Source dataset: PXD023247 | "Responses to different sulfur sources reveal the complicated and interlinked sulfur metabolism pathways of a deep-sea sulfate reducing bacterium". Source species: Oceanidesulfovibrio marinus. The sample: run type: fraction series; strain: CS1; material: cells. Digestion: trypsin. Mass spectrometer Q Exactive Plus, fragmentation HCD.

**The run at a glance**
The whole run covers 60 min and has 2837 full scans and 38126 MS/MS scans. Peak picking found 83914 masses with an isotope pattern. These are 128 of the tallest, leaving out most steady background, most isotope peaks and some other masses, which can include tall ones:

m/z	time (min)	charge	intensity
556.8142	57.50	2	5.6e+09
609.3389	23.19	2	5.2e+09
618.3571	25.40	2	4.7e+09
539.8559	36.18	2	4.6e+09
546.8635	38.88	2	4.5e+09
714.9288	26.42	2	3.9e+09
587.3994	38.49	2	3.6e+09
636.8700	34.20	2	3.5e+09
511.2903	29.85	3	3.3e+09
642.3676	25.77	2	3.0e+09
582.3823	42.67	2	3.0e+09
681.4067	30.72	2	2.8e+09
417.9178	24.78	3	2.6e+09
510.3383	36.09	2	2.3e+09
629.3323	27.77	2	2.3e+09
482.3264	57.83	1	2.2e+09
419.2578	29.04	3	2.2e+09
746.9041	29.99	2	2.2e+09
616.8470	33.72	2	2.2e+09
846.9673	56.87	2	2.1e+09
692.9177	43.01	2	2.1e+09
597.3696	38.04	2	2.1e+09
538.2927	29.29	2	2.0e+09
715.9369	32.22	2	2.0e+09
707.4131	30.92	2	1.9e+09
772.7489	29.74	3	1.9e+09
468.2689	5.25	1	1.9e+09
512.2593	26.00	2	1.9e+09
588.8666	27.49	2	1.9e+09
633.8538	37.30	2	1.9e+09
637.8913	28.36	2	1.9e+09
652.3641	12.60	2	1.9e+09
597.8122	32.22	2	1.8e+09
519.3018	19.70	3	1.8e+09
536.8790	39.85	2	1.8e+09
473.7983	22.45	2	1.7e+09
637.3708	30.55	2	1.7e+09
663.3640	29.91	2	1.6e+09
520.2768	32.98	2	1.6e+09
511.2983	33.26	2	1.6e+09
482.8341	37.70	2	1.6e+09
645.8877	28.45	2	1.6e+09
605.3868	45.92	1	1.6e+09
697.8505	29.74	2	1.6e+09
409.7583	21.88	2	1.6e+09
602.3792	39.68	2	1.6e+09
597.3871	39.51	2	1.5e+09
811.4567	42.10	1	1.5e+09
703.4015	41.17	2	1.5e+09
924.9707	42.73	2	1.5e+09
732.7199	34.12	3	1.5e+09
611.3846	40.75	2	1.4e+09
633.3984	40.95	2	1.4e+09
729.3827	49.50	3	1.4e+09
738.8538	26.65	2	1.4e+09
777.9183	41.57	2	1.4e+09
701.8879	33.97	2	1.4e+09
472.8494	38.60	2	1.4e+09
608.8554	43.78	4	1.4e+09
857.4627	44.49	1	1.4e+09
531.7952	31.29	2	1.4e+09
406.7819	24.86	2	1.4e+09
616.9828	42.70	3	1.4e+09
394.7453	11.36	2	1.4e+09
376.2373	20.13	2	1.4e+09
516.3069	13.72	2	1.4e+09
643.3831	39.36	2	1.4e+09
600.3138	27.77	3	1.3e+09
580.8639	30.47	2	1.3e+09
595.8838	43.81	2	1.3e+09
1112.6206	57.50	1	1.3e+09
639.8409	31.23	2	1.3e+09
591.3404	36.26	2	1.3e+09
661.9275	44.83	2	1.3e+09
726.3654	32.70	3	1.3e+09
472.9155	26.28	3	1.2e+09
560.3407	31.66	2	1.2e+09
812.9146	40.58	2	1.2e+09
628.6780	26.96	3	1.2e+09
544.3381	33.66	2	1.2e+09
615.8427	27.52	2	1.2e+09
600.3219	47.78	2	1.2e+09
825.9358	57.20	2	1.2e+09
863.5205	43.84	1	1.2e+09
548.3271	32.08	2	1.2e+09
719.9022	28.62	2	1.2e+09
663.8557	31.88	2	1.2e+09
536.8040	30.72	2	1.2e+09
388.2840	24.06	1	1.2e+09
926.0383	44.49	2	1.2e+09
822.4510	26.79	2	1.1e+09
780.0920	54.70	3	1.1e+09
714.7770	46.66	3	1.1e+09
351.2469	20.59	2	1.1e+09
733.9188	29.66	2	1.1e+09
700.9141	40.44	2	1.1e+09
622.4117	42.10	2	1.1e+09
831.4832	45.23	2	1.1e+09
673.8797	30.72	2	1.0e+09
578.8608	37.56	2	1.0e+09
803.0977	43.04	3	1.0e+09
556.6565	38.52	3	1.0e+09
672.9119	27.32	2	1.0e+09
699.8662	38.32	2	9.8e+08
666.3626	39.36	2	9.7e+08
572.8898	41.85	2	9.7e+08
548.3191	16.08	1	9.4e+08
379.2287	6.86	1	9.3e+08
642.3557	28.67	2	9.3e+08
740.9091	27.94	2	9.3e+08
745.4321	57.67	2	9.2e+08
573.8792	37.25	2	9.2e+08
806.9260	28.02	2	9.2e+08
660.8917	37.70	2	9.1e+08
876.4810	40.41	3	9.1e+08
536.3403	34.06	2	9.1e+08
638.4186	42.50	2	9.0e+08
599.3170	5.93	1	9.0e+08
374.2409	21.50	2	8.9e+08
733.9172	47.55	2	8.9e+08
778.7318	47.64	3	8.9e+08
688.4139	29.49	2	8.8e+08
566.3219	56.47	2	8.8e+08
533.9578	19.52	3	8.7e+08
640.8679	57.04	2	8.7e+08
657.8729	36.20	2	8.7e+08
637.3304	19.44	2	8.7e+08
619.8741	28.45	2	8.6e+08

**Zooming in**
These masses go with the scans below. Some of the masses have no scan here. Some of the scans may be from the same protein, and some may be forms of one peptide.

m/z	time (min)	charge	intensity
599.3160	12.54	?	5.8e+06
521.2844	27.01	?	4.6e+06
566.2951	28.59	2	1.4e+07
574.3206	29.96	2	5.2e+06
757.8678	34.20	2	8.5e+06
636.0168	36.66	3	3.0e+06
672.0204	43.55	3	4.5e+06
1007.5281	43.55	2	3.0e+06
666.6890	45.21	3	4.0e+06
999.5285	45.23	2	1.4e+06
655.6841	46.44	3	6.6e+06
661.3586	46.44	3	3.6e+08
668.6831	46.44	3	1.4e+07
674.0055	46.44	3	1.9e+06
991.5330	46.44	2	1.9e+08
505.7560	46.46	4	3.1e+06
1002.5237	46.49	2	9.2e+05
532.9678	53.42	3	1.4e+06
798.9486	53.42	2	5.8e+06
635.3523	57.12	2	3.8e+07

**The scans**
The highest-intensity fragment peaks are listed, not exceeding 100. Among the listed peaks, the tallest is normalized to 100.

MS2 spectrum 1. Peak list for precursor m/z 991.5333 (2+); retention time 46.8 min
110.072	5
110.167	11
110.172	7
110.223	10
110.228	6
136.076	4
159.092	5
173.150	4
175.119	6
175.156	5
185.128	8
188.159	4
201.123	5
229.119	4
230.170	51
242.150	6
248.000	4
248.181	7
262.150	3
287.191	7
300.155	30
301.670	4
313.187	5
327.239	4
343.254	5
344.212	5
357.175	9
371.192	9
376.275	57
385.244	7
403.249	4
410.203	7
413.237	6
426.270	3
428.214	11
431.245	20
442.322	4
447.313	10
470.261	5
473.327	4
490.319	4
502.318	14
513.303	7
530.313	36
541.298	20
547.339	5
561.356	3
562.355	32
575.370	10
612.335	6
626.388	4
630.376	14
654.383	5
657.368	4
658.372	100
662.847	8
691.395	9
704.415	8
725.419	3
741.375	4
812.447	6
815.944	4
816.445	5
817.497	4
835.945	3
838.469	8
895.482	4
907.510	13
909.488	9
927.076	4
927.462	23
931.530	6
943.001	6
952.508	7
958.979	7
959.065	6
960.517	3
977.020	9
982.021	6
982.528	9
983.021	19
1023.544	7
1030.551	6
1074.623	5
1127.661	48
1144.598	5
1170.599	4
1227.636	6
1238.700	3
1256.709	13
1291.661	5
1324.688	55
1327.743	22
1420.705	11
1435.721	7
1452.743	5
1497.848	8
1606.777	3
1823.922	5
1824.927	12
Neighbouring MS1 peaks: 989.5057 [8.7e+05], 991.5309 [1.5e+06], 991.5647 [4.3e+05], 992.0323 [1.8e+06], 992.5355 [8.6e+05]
Shortlist:
  (tmt)-GGSVQPGFANFEWK(tmt) (0.99)
Identified fragments: immonium W = 159.09, cleaved tag = 230.17, b1 = 287.19, b2 = 344.21, y1 = 376.28, a3 = 403.25, b3-H2O = 413.24, b3 = 431.25, a4 = 502.32, b4 = 530.31, y2 = 562.36, a5 = 630.38, b5 = 658.37, y9²⁺ = 662.85, y3 = 691.40, b7 = 812.45, y4 = 838.47, y5 = 952.51, parent-H2O²⁺ = 982.53, parent-NH3²⁺ = 983.02, y6 = 1023.54, b9 = 1030.55, b10 = 1144.60, y8 = 1227.64, b11 = 1291.66, y9 = 1324.69, b12 = 1420.71, y10-NH3 = 1435.72, y10 = 1452.74, b13 = 1606.78

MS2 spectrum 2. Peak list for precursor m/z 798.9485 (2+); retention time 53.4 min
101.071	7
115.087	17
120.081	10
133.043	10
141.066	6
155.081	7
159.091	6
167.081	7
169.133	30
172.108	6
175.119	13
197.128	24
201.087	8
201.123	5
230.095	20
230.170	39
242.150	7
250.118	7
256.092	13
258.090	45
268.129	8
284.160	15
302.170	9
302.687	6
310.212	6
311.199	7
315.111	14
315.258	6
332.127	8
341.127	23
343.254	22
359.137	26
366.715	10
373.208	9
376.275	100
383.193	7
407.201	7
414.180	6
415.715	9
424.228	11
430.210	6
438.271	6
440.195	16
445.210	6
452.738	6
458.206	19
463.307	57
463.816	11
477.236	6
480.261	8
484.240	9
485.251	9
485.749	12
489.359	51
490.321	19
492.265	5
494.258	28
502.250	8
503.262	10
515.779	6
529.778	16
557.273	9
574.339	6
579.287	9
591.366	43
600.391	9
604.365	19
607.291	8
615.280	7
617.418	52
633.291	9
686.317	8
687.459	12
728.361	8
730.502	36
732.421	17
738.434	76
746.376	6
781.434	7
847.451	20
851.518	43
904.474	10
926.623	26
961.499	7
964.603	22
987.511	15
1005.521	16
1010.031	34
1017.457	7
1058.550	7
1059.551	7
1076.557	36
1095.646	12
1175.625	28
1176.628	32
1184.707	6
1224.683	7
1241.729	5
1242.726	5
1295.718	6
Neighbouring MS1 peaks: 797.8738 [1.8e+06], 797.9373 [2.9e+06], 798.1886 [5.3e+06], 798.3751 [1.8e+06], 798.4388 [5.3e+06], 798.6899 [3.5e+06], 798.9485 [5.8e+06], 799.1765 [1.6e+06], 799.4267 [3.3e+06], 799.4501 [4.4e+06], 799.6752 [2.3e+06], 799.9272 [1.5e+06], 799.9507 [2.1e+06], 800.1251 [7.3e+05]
Shortlist:
  TSLAEMLLFQSK(tmt) (0.99)
Identified fragments: immonium Q = 101.07, immonium F = 120.08, cleaved tag = 230.17, b3-H2O = 284.16, b3 = 302.17, AEM internal = 332.13, b4 = 373.21, y1 = 376.28, LAEM internal = 445.21, y2 = 463.31, b5-H2O = 484.24, b5 = 502.25, y3-NH3 = 574.34, y3 = 591.37, b6-H2O = 615.28, b6 = 633.29, b7-H2O = 728.36, y4 = 738.43, b7 = 746.38, y5 = 851.52, y6 = 964.60, y7 = 1095.65, y8 = 1224.68, y9 = 1295.72

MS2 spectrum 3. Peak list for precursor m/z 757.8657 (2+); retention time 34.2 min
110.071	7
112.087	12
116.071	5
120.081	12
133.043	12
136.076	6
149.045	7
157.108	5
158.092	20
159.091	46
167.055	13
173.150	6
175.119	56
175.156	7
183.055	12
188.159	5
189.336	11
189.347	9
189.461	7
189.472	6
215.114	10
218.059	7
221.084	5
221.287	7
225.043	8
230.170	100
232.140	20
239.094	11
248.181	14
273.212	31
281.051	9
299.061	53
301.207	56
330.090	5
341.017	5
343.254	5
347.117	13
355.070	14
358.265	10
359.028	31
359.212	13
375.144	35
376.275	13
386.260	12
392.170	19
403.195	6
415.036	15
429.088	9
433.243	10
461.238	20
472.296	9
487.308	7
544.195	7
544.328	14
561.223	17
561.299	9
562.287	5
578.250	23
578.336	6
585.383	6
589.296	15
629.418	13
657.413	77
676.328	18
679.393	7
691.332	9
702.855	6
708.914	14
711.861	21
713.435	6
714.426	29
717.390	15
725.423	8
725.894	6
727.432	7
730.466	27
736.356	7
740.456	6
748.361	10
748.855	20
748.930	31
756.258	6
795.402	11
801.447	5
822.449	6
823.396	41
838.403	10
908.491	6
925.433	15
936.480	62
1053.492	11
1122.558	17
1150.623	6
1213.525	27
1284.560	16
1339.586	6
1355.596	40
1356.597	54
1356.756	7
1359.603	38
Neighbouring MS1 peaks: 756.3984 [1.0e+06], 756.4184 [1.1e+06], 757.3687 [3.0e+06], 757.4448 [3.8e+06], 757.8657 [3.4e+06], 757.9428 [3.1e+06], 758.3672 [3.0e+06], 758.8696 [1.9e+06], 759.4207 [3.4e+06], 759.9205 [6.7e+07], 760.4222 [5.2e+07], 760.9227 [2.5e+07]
Shortlist:
  (tmt)-AC(cam)QSFIWC(cam)GR at M+1 (0.99)
Identified fragments: immonium R-NH3 = 112.09, immonium F = 120.08, immonium C(cam) = 133.04, y1-H2O = 157.11, y1-NH3 = 158.09, immonium W = 159.09, y1 = 175.12, y2-NH3 = 215.11, cleaved tag = 230.17, y2 = 232.14, a1 = 273.21, b1 = 301.21, y3-NH3 = 375.14, y3 = 392.17, a2 = 433.24, b2 = 461.24, y4-NH3 = 561.22, a3 = 561.30, y4 = 578.25, b3 = 589.30, b4 = 676.33, y5 = 691.33, parent-H2O²⁺ = 748.36, parent-NH3²⁺ = 748.86, a5 = 795.40, b5 = 823.40, y6 = 838.40, a6 = 908.49, y7 = 925.43, b6 = 936.48, y8 = 1053.49, b7 = 1122.56, y9 = 1213.53

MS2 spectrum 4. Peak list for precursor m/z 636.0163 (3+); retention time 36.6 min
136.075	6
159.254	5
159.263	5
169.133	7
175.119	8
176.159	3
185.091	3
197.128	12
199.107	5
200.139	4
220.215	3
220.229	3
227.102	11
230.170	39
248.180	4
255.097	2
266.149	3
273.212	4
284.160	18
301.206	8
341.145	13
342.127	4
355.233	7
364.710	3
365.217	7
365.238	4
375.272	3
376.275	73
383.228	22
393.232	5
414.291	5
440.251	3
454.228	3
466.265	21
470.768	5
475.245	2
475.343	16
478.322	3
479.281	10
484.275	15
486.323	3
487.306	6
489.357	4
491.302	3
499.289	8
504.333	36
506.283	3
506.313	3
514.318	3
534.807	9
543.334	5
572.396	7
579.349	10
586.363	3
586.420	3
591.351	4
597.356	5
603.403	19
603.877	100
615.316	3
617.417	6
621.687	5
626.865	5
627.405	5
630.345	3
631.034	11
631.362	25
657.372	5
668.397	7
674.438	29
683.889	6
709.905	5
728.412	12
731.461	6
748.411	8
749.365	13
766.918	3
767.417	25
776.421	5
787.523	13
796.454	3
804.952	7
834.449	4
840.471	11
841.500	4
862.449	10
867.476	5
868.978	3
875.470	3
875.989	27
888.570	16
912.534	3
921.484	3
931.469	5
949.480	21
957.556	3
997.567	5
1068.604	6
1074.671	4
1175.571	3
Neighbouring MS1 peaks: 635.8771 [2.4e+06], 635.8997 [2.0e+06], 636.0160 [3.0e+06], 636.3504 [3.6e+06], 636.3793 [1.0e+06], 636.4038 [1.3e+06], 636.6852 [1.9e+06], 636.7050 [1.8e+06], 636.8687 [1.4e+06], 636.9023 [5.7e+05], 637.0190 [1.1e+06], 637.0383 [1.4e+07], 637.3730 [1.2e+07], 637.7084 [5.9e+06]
Shortlist:
  (tmt)-FEEGGLSPENIQK(tmt) (0.99)
Identified fragments: cleaved tag = 230.17, PEN internal = 341.15, y1 = 376.28, PENI internal = 454.23, y6-NH3²⁺ = 470.77, y6²⁺ = 479.28, y2-H2O = 486.32, y2-NH3 = 487.31, y2 = 504.33, b2 = 506.28, y3 = 617.42, parent-NH3³⁺ = 630.35, y4 = 731.46, b5 = 749.37, a6 = 834.45, b6 = 862.45, a7 = 921.48, b7-H2O = 931.47, b7 = 949.48, y6 = 957.56, b9 = 1175.57

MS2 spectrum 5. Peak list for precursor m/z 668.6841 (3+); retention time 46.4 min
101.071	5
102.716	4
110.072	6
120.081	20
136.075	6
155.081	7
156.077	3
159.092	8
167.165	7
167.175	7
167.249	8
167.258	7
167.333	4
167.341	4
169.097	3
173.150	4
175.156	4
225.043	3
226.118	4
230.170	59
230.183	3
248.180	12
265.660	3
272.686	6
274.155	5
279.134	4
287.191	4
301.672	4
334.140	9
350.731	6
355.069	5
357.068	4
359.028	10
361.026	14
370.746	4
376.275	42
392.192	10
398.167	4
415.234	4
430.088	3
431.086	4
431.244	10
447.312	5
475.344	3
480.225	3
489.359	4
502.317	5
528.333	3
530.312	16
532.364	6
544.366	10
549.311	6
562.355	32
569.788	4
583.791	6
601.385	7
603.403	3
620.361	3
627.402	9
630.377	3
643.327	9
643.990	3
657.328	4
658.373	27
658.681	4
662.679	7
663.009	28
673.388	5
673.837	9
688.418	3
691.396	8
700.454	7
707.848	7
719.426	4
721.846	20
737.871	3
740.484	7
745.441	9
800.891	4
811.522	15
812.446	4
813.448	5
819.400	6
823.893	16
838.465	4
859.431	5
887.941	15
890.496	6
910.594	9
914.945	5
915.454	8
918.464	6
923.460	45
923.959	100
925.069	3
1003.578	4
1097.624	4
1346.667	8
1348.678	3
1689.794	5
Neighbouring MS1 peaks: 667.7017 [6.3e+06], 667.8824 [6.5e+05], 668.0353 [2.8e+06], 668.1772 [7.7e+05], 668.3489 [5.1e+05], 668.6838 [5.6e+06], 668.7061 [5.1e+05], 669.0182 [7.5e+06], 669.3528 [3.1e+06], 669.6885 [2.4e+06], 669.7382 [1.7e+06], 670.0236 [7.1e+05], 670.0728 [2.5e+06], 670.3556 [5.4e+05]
Shortlist: unidentified

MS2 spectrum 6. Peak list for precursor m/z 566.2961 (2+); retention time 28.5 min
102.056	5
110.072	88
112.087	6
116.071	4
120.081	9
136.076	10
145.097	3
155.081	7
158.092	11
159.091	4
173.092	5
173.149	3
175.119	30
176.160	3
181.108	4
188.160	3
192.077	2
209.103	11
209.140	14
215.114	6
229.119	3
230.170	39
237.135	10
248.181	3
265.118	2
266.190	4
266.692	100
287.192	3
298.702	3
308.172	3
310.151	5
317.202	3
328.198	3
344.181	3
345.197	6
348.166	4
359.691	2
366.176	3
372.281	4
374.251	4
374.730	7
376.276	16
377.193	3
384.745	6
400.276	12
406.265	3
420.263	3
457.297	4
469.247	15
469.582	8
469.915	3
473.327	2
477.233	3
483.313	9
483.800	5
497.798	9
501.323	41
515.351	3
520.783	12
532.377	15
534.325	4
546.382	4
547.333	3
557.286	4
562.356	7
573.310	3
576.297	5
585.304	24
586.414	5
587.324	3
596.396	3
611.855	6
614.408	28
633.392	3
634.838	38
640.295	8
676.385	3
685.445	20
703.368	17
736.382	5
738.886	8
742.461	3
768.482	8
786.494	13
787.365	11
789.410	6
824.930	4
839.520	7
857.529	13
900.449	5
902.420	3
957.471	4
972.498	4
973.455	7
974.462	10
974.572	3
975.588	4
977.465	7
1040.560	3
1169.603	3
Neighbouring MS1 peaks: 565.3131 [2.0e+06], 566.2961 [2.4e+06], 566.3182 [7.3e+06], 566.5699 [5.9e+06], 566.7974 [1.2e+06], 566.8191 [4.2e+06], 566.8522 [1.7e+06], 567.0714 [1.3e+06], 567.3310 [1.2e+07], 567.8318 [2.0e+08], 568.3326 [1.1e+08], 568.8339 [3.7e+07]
Shortlist:
  (tmt)-SC(cam)YFLGR (0.90)
Identified fragments: immonium R-NH3 = 112.09, immonium F = 120.08, immonium Y = 136.08, y1-NH3 = 158.09, y1 = 175.12, y2-NH3 = 215.11, cleaved tag = 230.17, b1 = 317.20, y3-NH3 = 328.20, b2 = 477.23, parent-H2O²⁺ = 557.29, b3 = 640.30, b4 = 787.37, b5 = 900.45, b6 = 957.47
Another precursor seems to contribute: (tmt)-GITIATAHVEYETDK(tmt)R [z=4] - b2 = 400.28, b3 = 501.32, y2 = 532.38, b4 = 614.41, b5 = 685.45, b6 = 786.49, b7 = 857.53, y6 = 1040.56, y7 = 1169.60

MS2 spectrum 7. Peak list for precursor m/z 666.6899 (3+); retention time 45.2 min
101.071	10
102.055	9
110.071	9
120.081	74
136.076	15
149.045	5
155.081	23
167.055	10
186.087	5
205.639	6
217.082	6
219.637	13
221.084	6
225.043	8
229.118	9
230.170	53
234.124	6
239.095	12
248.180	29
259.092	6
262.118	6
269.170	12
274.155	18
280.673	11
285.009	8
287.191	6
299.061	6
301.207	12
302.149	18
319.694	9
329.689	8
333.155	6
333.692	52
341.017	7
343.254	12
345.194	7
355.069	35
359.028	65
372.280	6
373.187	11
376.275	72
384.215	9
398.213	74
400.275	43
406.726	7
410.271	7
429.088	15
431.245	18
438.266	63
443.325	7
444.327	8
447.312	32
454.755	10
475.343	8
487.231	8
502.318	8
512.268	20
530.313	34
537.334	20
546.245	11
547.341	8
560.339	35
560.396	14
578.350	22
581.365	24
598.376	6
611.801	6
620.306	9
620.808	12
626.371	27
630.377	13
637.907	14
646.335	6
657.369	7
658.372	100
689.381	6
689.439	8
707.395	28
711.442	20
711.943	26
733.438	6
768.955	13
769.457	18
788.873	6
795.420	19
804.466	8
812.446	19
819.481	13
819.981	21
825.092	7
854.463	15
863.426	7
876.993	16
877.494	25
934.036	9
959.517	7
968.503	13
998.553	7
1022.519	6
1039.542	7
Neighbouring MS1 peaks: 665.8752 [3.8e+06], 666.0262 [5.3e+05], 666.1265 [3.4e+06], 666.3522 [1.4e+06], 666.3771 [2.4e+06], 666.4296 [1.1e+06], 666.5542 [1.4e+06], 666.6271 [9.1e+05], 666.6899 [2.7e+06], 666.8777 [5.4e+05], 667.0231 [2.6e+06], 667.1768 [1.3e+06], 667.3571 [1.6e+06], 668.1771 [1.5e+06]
Relative to scan 1, the neutral mass is about 16.00 Da heavier. The peaks in common include scan 1's b1, b3, b4, b5, b7 and y1. Moved by the same mass: scan 1's y2 to 578.35, y3 to 707.40, y4 to 854.46, y5 to 968.50, y6 to 1039.54.
Shortlist:
  (tmt)-GGSVQPGFANFEW(ox)K(tmt) (0.90)
Identified fragments: immonium Q = 101.07, immonium E = 102.06, immonium F = 120.08, cleaved tag = 230.17, b1 = 287.19, PGF internal = 302.15, FAN internal = 333.16, y3-H2O²⁺ = 345.19, PGFA internal = 373.19, y1 = 376.28, b3 = 431.25, PGFAN internal = 487.23, a4 = 502.32, b4 = 530.31, y2-H2O = 560.34, y2 = 578.35, a5 = 630.38, b5 = 658.37, y3-H2O = 689.38, y3 = 707.40, b7-NH3 = 795.42, b7 = 812.45, y4 = 854.46, b8 = 959.52, y5 = 968.50, y6-NH3 = 1022.52, y6 = 1039.54

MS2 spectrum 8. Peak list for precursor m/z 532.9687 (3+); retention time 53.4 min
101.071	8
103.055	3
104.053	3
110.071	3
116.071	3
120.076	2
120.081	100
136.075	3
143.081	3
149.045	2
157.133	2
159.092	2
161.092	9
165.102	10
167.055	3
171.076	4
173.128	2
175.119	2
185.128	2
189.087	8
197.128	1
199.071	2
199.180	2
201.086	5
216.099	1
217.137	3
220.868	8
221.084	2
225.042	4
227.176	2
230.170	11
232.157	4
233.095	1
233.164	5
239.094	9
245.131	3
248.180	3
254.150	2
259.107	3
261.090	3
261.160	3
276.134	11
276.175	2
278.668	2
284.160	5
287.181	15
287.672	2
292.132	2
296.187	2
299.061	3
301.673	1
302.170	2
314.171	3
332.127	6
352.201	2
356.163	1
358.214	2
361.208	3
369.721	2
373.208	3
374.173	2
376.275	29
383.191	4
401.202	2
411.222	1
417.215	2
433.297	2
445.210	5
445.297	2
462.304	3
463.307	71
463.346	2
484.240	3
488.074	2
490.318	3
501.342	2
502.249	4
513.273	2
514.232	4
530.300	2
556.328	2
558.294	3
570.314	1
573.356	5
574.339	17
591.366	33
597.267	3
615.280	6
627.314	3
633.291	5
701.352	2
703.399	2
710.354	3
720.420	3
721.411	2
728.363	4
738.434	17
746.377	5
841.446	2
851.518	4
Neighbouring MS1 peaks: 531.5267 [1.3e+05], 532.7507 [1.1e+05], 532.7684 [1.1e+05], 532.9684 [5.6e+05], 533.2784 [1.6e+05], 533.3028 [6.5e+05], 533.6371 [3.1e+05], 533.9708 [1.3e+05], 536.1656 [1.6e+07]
The same neutral mass as scan 2, at another charge and at about the same time. The peaks in common include that scan's b5, b6, b7, y1, y2, y3, y4 and y5.
Shortlist:
  TSLAEMLLFQSK(tmt) (0.99)
Identified fragments: immonium Q = 101.07, immonium M = 104.05, immonium F = 120.08, LA-CO internal = 157.13, a2 = 161.09, b2-H2O = 171.08, LA internal = 185.13, b2 = 189.09, LL-CO internal = 199.18, AE internal = 201.09, QS internal = 216.10, ML-CO internal = 217.14, LL internal = 227.18, cleaved tag = 230.17, y2²⁺ = 232.16, EM-CO internal = 233.10, LF-CO internal = 233.16, ML internal = 245.13, EM internal = 261.09, LF internal = 261.16, FQ internal = 276.13, b3-H2O = 284.16, y3-H2O²⁺ = 287.18, y3-NH3²⁺ = 287.67, y3²⁺ = 296.19, b3 = 302.17, LAE internal = 314.17, AEM internal = 332.13, EML-H2O internal = 356.16, MLL internal = 358.21, y4-NH3²⁺ = 361.21, y4²⁺ = 369.72, b4 = 373.21, EML internal = 374.17, y1 = 376.28, SLAE internal = 401.20, LAEM internal = 445.21, y2-H2O = 445.30, y2 = 463.31, b5-H2O = 484.24, b5 = 502.25, y3-H2O = 573.36, y3-NH3 = 574.34, y3 = 591.37, b6-H2O = 615.28, b6 = 633.29, y4-H2O = 720.42, y4-NH3 = 721.41, b7-H2O = 728.36, y4 = 738.43, b7 = 746.38, b8-H2O = 841.45, y5 = 851.52

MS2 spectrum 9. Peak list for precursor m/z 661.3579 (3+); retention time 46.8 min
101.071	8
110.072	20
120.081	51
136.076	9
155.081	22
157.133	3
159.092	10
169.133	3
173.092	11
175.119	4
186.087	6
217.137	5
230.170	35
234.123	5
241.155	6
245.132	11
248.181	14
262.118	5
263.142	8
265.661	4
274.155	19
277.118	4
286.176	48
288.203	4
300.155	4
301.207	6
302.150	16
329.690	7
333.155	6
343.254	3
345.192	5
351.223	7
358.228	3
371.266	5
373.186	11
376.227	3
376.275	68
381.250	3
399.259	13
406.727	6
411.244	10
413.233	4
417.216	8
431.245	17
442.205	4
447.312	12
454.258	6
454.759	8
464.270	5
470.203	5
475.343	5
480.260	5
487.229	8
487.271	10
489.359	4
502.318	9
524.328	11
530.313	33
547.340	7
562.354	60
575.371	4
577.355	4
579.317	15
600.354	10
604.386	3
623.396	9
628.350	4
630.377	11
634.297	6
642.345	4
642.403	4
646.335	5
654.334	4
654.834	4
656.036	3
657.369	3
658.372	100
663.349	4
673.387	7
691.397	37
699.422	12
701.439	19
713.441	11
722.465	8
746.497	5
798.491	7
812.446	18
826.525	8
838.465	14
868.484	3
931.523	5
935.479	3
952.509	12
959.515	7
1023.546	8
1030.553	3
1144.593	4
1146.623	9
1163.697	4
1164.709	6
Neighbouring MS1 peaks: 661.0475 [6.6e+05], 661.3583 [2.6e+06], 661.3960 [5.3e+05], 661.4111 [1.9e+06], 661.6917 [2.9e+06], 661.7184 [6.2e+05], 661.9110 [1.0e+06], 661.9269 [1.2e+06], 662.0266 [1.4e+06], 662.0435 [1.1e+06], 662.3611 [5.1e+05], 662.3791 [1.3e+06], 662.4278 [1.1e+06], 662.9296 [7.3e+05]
Same neutral mass as scan 1, in a different charge state and at about the same time. The peaks in common include scan 1's b9, b10, y1, y2, y3, y4, y5 and y6.
Shortlist:
  (tmt)-GGSVQPGFANFEWK(tmt) (0.99)
Identified fragments: immonium Q = 101.07, immonium F = 120.08, PG internal = 155.08, immonium W = 159.09, AN internal = 186.09, cleaved tag = 230.17, NF-CO internal = 234.12, NF internal = 262.12, FE internal = 277.12, PGF internal = 302.15, FAN internal = 333.16, PGFA internal = 373.19, y1 = 376.28, b3-H2O = 413.23, b3 = 431.25, PGFAN internal = 487.23, a4 = 502.32, b4 = 530.31, y2 = 562.35, a5 = 630.38, PGFANF internal = 634.30, y9-NH3²⁺ = 654.33, y9-NH3²⁺+i = 654.83, b5 = 658.37, y3-H2O = 673.39, y3 = 691.40, b7 = 812.45, y4 = 838.47, a8 = 931.52, y5-NH3 = 935.48, y5 = 952.51, b8 = 959.52, y6 = 1023.55, b9 = 1030.55, b10 = 1144.59

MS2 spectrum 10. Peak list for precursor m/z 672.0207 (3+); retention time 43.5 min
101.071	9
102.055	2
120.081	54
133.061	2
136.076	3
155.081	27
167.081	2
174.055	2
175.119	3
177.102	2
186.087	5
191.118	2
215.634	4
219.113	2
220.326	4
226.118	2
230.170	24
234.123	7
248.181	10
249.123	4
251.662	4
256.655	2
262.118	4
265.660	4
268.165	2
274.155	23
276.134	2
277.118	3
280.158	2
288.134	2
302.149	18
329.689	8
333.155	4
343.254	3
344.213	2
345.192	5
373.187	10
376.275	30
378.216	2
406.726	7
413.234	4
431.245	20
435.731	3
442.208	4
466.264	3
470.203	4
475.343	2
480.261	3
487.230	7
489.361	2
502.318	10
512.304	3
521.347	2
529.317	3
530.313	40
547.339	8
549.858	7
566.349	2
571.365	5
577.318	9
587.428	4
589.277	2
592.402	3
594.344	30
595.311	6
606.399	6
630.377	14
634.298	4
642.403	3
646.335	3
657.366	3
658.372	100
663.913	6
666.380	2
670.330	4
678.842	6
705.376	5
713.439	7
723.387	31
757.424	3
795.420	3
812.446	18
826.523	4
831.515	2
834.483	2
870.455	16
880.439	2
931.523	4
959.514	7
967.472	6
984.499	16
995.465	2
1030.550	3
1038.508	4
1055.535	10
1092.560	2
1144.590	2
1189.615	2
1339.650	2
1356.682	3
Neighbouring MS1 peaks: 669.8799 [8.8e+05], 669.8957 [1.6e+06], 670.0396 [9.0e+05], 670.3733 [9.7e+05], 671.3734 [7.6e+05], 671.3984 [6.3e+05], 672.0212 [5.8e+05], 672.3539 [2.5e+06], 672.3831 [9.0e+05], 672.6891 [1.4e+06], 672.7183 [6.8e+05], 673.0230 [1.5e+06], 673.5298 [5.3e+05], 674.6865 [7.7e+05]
Compared with scan 1, this peptide measures about 31.99 Da heavier. The peaks in common include that scan's b2, b3, b4, b5, b7, b9, b10 and y1. Moved by the same mass: that scan's y2 to 594.34, y3 to 723.39, y4 to 870.46, y5 to 984.50, y6 to 1055.54.
Shortlist:
  (tmt)-GGSVQPGFANFEW(diox)K(tmt) (0.90)
Identified fragments: immonium Q = 101.07, immonium E = 102.06, immonium F = 120.08, PG internal = 155.08, AN internal = 186.09, FA-CO internal = 191.12, FA internal = 219.11, QP internal = 226.12, cleaved tag = 230.17, NF-CO internal = 234.12, FE-CO internal = 249.12, NF internal = 262.12, GFA internal = 276.13, FE internal = 277.12, PGF internal = 302.15, FAN internal = 333.16, b2 = 344.21, PGFA internal = 373.19, y1 = 376.28, b3-H2O = 413.23, b3 = 431.25, y4²⁺ = 435.73, PGFAN internal = 487.23, a4 = 502.32, b4-H2O = 512.30, b4 = 530.31, y2-NH3 = 577.32, y2 = 594.34, a5 = 630.38, PGFANF internal = 634.30, b5 = 658.37, y9-NH3²⁺ = 670.33, y9²⁺ = 678.84, y3-H2O = 705.38, y3 = 723.39, b7-NH3 = 795.42, b7 = 812.45, y4 = 870.46, a8 = 931.52, b8 = 959.51, y5-NH3 = 967.47, y5 = 984.50, b9 = 1030.55, y6-NH3 = 1038.51, y6 = 1055.54, b10 = 1144.59, y9-NH3 = 1339.65, y9 = 1356.68

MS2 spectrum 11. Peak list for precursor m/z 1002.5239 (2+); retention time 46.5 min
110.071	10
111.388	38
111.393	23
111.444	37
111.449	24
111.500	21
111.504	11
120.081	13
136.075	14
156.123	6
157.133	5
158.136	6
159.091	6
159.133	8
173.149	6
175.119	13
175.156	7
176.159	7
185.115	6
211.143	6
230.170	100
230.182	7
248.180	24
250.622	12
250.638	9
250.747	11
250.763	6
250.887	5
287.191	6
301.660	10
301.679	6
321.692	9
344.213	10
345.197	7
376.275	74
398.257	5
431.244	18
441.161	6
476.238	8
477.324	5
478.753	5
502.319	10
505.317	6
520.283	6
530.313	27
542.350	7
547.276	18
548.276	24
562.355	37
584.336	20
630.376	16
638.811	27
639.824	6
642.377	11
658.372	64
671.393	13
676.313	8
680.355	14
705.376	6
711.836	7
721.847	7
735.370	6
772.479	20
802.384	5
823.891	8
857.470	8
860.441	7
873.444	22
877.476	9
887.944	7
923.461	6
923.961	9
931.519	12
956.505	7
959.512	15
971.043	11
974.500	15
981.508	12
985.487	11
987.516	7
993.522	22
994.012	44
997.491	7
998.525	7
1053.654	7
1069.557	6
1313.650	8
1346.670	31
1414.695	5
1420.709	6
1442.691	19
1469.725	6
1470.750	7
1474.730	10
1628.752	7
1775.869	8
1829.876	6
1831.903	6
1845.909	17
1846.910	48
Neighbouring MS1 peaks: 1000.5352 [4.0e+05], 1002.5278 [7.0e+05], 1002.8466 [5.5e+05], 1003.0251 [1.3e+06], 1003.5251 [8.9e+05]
Against scan 1, the neutral mass is about 21.98 Da heavier. Shared peaks include that scan's b1, b2, b3, b4, b5, y1 and y2. Shifted by that mass: that scan's b12 to 1442.69, b13 to 1628.75, y4 to 860.44, y9 to 1346.67, y10 to 1474.73.
Shortlist:
  (tmt)-GGSVQPGFANFEWK(tmt) with a sodium ion in place of a proton (+21.982 Da); the site is not settled (0.90)
Identified fragments: immonium F = 120.08, immonium W = 159.09, cleaved tag = 230.17, b1 = 287.19, b2 = 344.21, y1 = 376.28, b3 = 431.24, a4 = 502.32, b4 = 530.31, y2 = 562.36, a5 = 630.38, b5 = 658.37, y4 = 860.44, a8 = 931.52, b8 = 959.51, parent-H2O²⁺ = 993.52, parent-NH3²⁺ = 994.01, y9 = 1346.67, a12 = 1414.70, b12 = 1442.69, y10 = 1474.73, b13 = 1628.75

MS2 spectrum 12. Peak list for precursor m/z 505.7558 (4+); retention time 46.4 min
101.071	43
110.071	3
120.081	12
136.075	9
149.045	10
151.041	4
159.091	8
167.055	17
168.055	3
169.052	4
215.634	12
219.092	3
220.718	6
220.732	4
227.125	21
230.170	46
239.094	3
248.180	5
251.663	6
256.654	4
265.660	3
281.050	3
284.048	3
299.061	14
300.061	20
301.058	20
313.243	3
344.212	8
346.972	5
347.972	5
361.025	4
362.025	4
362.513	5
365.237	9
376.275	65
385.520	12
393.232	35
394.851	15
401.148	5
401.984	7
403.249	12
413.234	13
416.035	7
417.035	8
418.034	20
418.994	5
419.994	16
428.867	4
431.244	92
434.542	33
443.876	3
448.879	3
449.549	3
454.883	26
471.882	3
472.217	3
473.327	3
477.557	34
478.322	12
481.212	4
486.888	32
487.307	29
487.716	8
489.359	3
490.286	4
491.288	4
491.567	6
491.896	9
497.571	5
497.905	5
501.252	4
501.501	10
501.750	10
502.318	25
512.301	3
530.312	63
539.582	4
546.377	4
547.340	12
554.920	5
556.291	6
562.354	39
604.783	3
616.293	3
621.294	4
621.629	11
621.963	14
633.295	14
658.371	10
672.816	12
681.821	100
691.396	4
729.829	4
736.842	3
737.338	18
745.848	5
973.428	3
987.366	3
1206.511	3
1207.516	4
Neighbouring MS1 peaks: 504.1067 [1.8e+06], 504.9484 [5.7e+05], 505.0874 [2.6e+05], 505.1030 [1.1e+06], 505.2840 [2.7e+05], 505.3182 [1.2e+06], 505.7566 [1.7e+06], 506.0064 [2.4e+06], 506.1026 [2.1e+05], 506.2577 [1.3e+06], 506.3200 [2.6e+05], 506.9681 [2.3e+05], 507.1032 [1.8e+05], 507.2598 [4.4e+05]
Against scan 1, the neutral mass is about 37.94 Da heavier. Shared peaks include scan 1's b2, b3, b4, b5, y1 and y2. Moved by the same mass, divided by the ion's charge: scan 1's y9²⁺ to 681.82.
Shortlist:
  (tmt)-GGSVQPGFANFEWK(tmt), carrying a calcium ion in place of two protons (+37.947 Da) at an undetermined site (0.90)
Identified fragments: immonium Q = 101.07, immonium F = 120.08, immonium W = 159.09, cleaved tag = 230.17, b2 = 344.21, y1 = 376.28, a3 = 403.25, b3-H2O = 413.23, b3 = 431.24, parent-H2O⁴⁺ = 501.25, parent-NH3⁴⁺ = 501.50, parent-NH3⁴⁺+i = 501.75, a4 = 502.32, b4-H2O = 512.30, b4 = 530.31, y2 = 562.35, y7²⁺ = 604.78, y8²⁺ = 633.30, b5 = 658.37, y9-H2O²⁺ = 672.82, y9²⁺ = 681.82, y10-H2O²⁺ = 736.84, y10-NH3²⁺ = 737.34, y10²⁺ = 745.85, y5-NH3 = 973.43

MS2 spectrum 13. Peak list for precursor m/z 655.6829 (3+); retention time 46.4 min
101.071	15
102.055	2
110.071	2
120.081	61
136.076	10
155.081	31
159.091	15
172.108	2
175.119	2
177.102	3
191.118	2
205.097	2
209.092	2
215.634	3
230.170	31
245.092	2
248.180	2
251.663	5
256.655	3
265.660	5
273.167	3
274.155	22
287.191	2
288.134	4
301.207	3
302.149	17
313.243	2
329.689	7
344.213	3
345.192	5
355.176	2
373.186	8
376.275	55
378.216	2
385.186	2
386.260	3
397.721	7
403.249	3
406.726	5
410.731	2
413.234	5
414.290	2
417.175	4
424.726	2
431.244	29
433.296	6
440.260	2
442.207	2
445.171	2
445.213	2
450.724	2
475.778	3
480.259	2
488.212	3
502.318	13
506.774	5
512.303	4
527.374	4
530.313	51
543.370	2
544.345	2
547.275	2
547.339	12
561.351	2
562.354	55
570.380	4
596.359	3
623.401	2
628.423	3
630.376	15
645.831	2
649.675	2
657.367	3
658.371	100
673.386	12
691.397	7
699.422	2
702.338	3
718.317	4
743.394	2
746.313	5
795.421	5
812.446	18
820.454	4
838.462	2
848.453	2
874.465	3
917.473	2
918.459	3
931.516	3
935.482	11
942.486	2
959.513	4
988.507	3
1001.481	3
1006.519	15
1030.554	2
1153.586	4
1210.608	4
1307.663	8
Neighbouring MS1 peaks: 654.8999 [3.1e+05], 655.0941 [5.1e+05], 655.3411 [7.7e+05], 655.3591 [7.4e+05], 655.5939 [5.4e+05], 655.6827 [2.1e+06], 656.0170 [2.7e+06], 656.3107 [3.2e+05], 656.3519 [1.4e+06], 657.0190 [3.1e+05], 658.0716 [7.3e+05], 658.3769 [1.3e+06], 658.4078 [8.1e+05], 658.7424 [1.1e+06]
Relative to scan 9, the neutral mass is about 17.02 Da lighter. Shared peaks include scan 9's b5, b7, b8, b9, y1, y2, y3 and y4. Moved by the same mass: that scan's y5 to 935.48, y6 to 1006.52.
Shortlist:
  (tmt)-GGSVQPGFAN(-nh3)FEWK(tmt) (0.90)
Identified fragments: immonium Q = 101.07, immonium E = 102.06, immonium F = 120.08, PG internal = 155.08, immonium W = 159.09, GF-CO internal = 177.10, GF internal = 205.10, cleaved tag = 230.17, N(-nh3)F internal = 245.09, y2-NH3²⁺ = 273.17, b1 = 287.19, PGF internal = 302.15, b2 = 344.21, PGFA internal = 373.19, y1 = 376.28, a3 = 403.25, y4-H2O²⁺ = 410.73, b3-H2O = 413.23, b3 = 431.24, AN(-nh3)FE internal = 445.17, a4 = 502.32, b4-H2O = 512.30, b4 = 530.31, y2-H2O = 544.35, y2 = 562.35, a5 = 630.38, parent-H2O³⁺ = 649.68, b5 = 658.37, y3-H2O = 673.39, y3 = 691.40, b7-NH3 = 795.42, b7 = 812.45, y4-H2O = 820.45, y4 = 838.46, y5-H2O = 917.47, y5-NH3 = 918.46, a8 = 931.52, y5 = 935.48, b8-NH3 = 942.49, b8 = 959.51, y6-H2O = 988.51, y6 = 1006.52, b9 = 1030.55, y7 = 1153.59, y8 = 1210.61, y9 = 1307.66

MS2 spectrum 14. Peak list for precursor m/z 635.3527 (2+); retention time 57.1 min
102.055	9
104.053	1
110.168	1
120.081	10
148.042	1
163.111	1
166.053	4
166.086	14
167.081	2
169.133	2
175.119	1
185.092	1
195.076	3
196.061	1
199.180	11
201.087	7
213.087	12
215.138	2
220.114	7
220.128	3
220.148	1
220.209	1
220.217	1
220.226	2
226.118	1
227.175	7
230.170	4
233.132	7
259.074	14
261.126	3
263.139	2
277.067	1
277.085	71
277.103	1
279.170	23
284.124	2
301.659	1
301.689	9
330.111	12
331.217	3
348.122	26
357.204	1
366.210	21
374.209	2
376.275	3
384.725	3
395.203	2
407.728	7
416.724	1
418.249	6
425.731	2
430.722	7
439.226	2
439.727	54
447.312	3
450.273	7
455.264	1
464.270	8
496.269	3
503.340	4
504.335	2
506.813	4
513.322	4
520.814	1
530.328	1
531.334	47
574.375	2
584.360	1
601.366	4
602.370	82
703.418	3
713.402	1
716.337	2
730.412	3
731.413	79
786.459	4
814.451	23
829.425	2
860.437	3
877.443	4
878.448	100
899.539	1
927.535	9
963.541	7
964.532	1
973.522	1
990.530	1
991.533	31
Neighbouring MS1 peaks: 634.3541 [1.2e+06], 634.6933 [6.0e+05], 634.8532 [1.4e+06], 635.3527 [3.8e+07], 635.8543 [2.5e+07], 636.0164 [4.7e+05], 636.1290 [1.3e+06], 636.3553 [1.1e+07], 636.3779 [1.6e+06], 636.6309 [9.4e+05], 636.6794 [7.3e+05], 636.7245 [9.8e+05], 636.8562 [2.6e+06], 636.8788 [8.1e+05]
Shortlist:
  (tmt)-TSLAEM(ox)LLF (0.99)
Identified fragments: immonium E = 102.06, immonium M = 104.05, immonium F = 120.08, y1 = 166.09, LL-CO internal = 199.18, AE internal = 201.09, LL internal = 227.18, cleaved tag = 230.17, M(ox)L-CO internal = 233.13, EM(ox)-H2O internal = 259.07, M(ox)L internal = 261.13, EM(ox) internal = 277.09, y2 = 279.17, AEM(ox)-H2O internal = 330.11, b1 = 331.22, AEM(ox) internal = 348.12, M(ox)LL internal = 374.21, b2 = 418.25, a3 = 503.34, b3-H2O = 513.32, b3 = 531.33, a4 = 574.38, b4-H2O = 584.36, b4 = 602.37, a5 = 703.42, b5-H2O = 713.40, b5 = 731.41, b6-CH4SO = 814.45, b6-H2O = 860.44, b6 = 878.45, b7-CH4SO = 927.54, a7 = 963.54, b7-H2O = 973.52, b7 = 991.53

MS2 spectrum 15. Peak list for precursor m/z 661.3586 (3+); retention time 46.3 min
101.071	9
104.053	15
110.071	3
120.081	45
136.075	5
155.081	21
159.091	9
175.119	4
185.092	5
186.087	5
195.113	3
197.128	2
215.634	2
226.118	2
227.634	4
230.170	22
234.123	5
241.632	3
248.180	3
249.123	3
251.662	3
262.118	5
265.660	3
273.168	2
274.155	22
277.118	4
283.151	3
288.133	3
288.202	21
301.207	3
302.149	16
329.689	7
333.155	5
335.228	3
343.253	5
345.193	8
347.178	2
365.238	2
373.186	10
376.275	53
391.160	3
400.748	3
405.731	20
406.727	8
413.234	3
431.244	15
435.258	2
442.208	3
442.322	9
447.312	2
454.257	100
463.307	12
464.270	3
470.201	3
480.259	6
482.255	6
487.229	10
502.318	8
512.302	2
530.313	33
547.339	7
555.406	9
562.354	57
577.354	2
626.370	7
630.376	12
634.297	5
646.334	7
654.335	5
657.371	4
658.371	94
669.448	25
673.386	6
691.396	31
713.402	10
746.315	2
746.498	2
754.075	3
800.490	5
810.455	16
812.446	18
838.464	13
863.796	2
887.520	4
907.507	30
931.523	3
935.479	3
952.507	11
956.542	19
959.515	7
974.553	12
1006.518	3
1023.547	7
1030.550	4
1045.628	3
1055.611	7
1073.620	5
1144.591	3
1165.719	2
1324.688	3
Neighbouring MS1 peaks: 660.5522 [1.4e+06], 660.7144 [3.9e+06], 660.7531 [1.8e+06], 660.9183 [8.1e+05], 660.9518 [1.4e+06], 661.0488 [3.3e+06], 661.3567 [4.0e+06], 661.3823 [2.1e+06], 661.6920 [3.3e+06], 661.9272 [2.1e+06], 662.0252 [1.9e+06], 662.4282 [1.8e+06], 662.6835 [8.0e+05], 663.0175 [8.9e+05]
The same neutral mass as scan 1, in a different charge state. Shared peaks include that scan's b10, y1, y2, y3, y4, y5, y6 and y9.
Shortlist:
  (tmt)-GGSVQPGFANFEWK(tmt) (0.99)
Identified fragments: immonium Q = 101.07, immonium F = 120.08, PG internal = 155.08, immonium W = 159.09, AN internal = 186.09, QP internal = 226.12, cleaved tag = 230.17, NF-CO internal = 234.12, FE-CO internal = 249.12, NF internal = 262.12, y2-NH3²⁺ = 273.17, FE internal = 277.12, PGF internal = 302.15, FAN internal = 333.16, PGFA internal = 373.19, y1 = 376.28, NFE internal = 391.16, b3-H2O = 413.23, b3 = 431.24, PGFAN internal = 487.23, a4 = 502.32, b4-H2O = 512.30, b4 = 530.31, y2 = 562.35, a5 = 630.38, PGFANF internal = 634.30, y9-NH3²⁺ = 654.34, b5 = 658.37, y3-H2O = 673.39, y3 = 691.40, b7 = 812.45, y4 = 838.46, a8 = 931.52, y5-NH3 = 935.48, y5 = 952.51, b8 = 959.52, y6-NH3 = 1006.52, y6 = 1023.55, b9 = 1030.55, b10 = 1144.59, y9 = 1324.69
Another precursor seems to contribute: (tmt)-LVINMSSVPPSYSK(tmt) [z=3] - b2 = 442.32, y2 = 463.31, b3 = 555.41, y3 = 626.37, b4 = 669.45, y4 = 713.40, b5 = 800.49, y5 = 810.46, b6 = 887.52, y6 = 907.51, b7 = 974.55, b8 = 1073.62

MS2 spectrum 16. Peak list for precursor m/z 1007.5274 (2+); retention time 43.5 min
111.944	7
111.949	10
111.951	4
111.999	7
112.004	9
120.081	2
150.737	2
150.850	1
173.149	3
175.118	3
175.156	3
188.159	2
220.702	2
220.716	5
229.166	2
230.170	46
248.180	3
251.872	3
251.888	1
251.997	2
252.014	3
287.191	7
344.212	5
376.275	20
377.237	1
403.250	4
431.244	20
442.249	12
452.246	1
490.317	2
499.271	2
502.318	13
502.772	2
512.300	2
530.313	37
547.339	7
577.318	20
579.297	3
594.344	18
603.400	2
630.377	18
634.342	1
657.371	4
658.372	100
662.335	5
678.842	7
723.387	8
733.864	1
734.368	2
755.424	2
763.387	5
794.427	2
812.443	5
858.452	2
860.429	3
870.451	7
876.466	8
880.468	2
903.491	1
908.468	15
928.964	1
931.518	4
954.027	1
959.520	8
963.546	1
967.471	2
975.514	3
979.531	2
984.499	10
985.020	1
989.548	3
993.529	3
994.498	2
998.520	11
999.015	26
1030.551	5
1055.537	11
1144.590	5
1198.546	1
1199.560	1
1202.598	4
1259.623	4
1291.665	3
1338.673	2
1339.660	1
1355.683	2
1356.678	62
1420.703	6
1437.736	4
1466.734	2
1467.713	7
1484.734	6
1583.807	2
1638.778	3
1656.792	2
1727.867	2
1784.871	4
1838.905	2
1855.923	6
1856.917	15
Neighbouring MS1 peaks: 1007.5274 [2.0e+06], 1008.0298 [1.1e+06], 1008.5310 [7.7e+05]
Same neutral mass as scan 10, in a different charge state and at about the same time. Recurring here: that scan's y1, y2, y3, y4, y5, y6, y9 and y9²⁺.
Shortlist:
  (tmt)-GGSVQPGFANFEW(diox)K(tmt) (0.90)
Identified fragments: immonium F = 120.08, cleaved tag = 230.17, b1 = 287.19, b2 = 344.21, y1 = 376.28, a3 = 403.25, b3 = 431.24, a4 = 502.32, b4-H2O = 512.30, b4 = 530.31, y2-NH3 = 577.32, y2 = 594.34, a5 = 630.38, b5 = 658.37, y9²⁺ = 678.84, y3 = 723.39, y10-H2O²⁺ = 733.86, b6 = 755.42, b7 = 812.44, y4 = 870.45, a8 = 931.52, b8 = 959.52, y5-NH3 = 967.47, y5 = 984.50, parent-H2O²⁺ = 998.52, parent-NH3²⁺ = 999.02, b9 = 1030.55, y6 = 1055.54, b10 = 1144.59, y7 = 1202.60, y8 = 1259.62, b11 = 1291.67, y9-H2O = 1338.67, y9-NH3 = 1339.66, y9 = 1356.68, b12 = 1420.70, y10-H2O = 1466.73, y10-NH3 = 1467.71, y10 = 1484.73, y11 = 1583.81, b13 = 1638.78, y13 = 1727.87

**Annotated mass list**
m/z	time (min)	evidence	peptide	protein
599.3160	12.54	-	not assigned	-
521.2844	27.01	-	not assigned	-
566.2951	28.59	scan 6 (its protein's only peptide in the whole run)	(tmt)-SC(cam)YFLGR	Tetratricopeptide repeat protein (A0ABX6NKH8) (rests on one peptide)
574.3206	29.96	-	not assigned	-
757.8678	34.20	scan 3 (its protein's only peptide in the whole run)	(tmt)-AC(cam)QSFIWC(cam)GR at M+1	Tetratricopeptide repeat protein (A0ABX6NKH8) (rests on one peptide)
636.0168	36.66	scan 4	(tmt)-FEEGGLSPENIQK(tmt)	fusA
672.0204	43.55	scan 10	(tmt)-GGSVQPGFANFEW(diox)K(tmt)	fusA
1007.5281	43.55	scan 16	(tmt)-GGSVQPGFANFEW(diox)K(tmt)	fusA
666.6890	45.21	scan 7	(tmt)-GGSVQPGFANFEW(ox)K(tmt)	fusA
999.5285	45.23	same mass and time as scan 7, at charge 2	(tmt)-GGSVQPGFANFEW(ox)K(tmt)	fusA
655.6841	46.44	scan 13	(tmt)-GGSVQPGFAN(-nh3)FEWK(tmt)	fusA
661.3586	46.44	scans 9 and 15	(tmt)-GGSVQPGFANFEWK(tmt)	fusA
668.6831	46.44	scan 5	not assigned	-
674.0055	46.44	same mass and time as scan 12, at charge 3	(tmt)-GGSVQPGFANFEWK(tmt), carrying a calcium ion in place of two protons (+37.947 Da) at an undetermined site	fusA
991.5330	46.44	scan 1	(tmt)-GGSVQPGFANFEWK(tmt)	fusA
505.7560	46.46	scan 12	(tmt)-GGSVQPGFANFEWK(tmt) and a calcium ion in place of two protons (+37.947 Da), position not fixed by the fragments	fusA
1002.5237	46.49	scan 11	(tmt)-GGSVQPGFANFEWK(tmt) + a sodium ion in place of a proton (+21.982 Da) (site open)	fusA
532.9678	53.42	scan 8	TSLAEMLLFQSK(tmt)	fusA
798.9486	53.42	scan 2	TSLAEMLLFQSK(tmt)	fusA
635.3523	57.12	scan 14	(tmt)-TSLAEM(ox)LLF	fusA

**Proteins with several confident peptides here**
- Scans 1, 2, 4, 7, 8, 9, 10, 11, 12, 13, 14, 15 and 16: 4 peptides of Elongation factor G (fusA, A0A6P1ZPD8). These scans cover residues 22-33, 58-71 and 226-238 of its 686 residues.
- Scans 3 and 6: 2 peptides of Tetratricopeptide repeat protein (E8L03_18145, A0ABX6NKH8). These scans cover residues 369-385 of its 512 residues.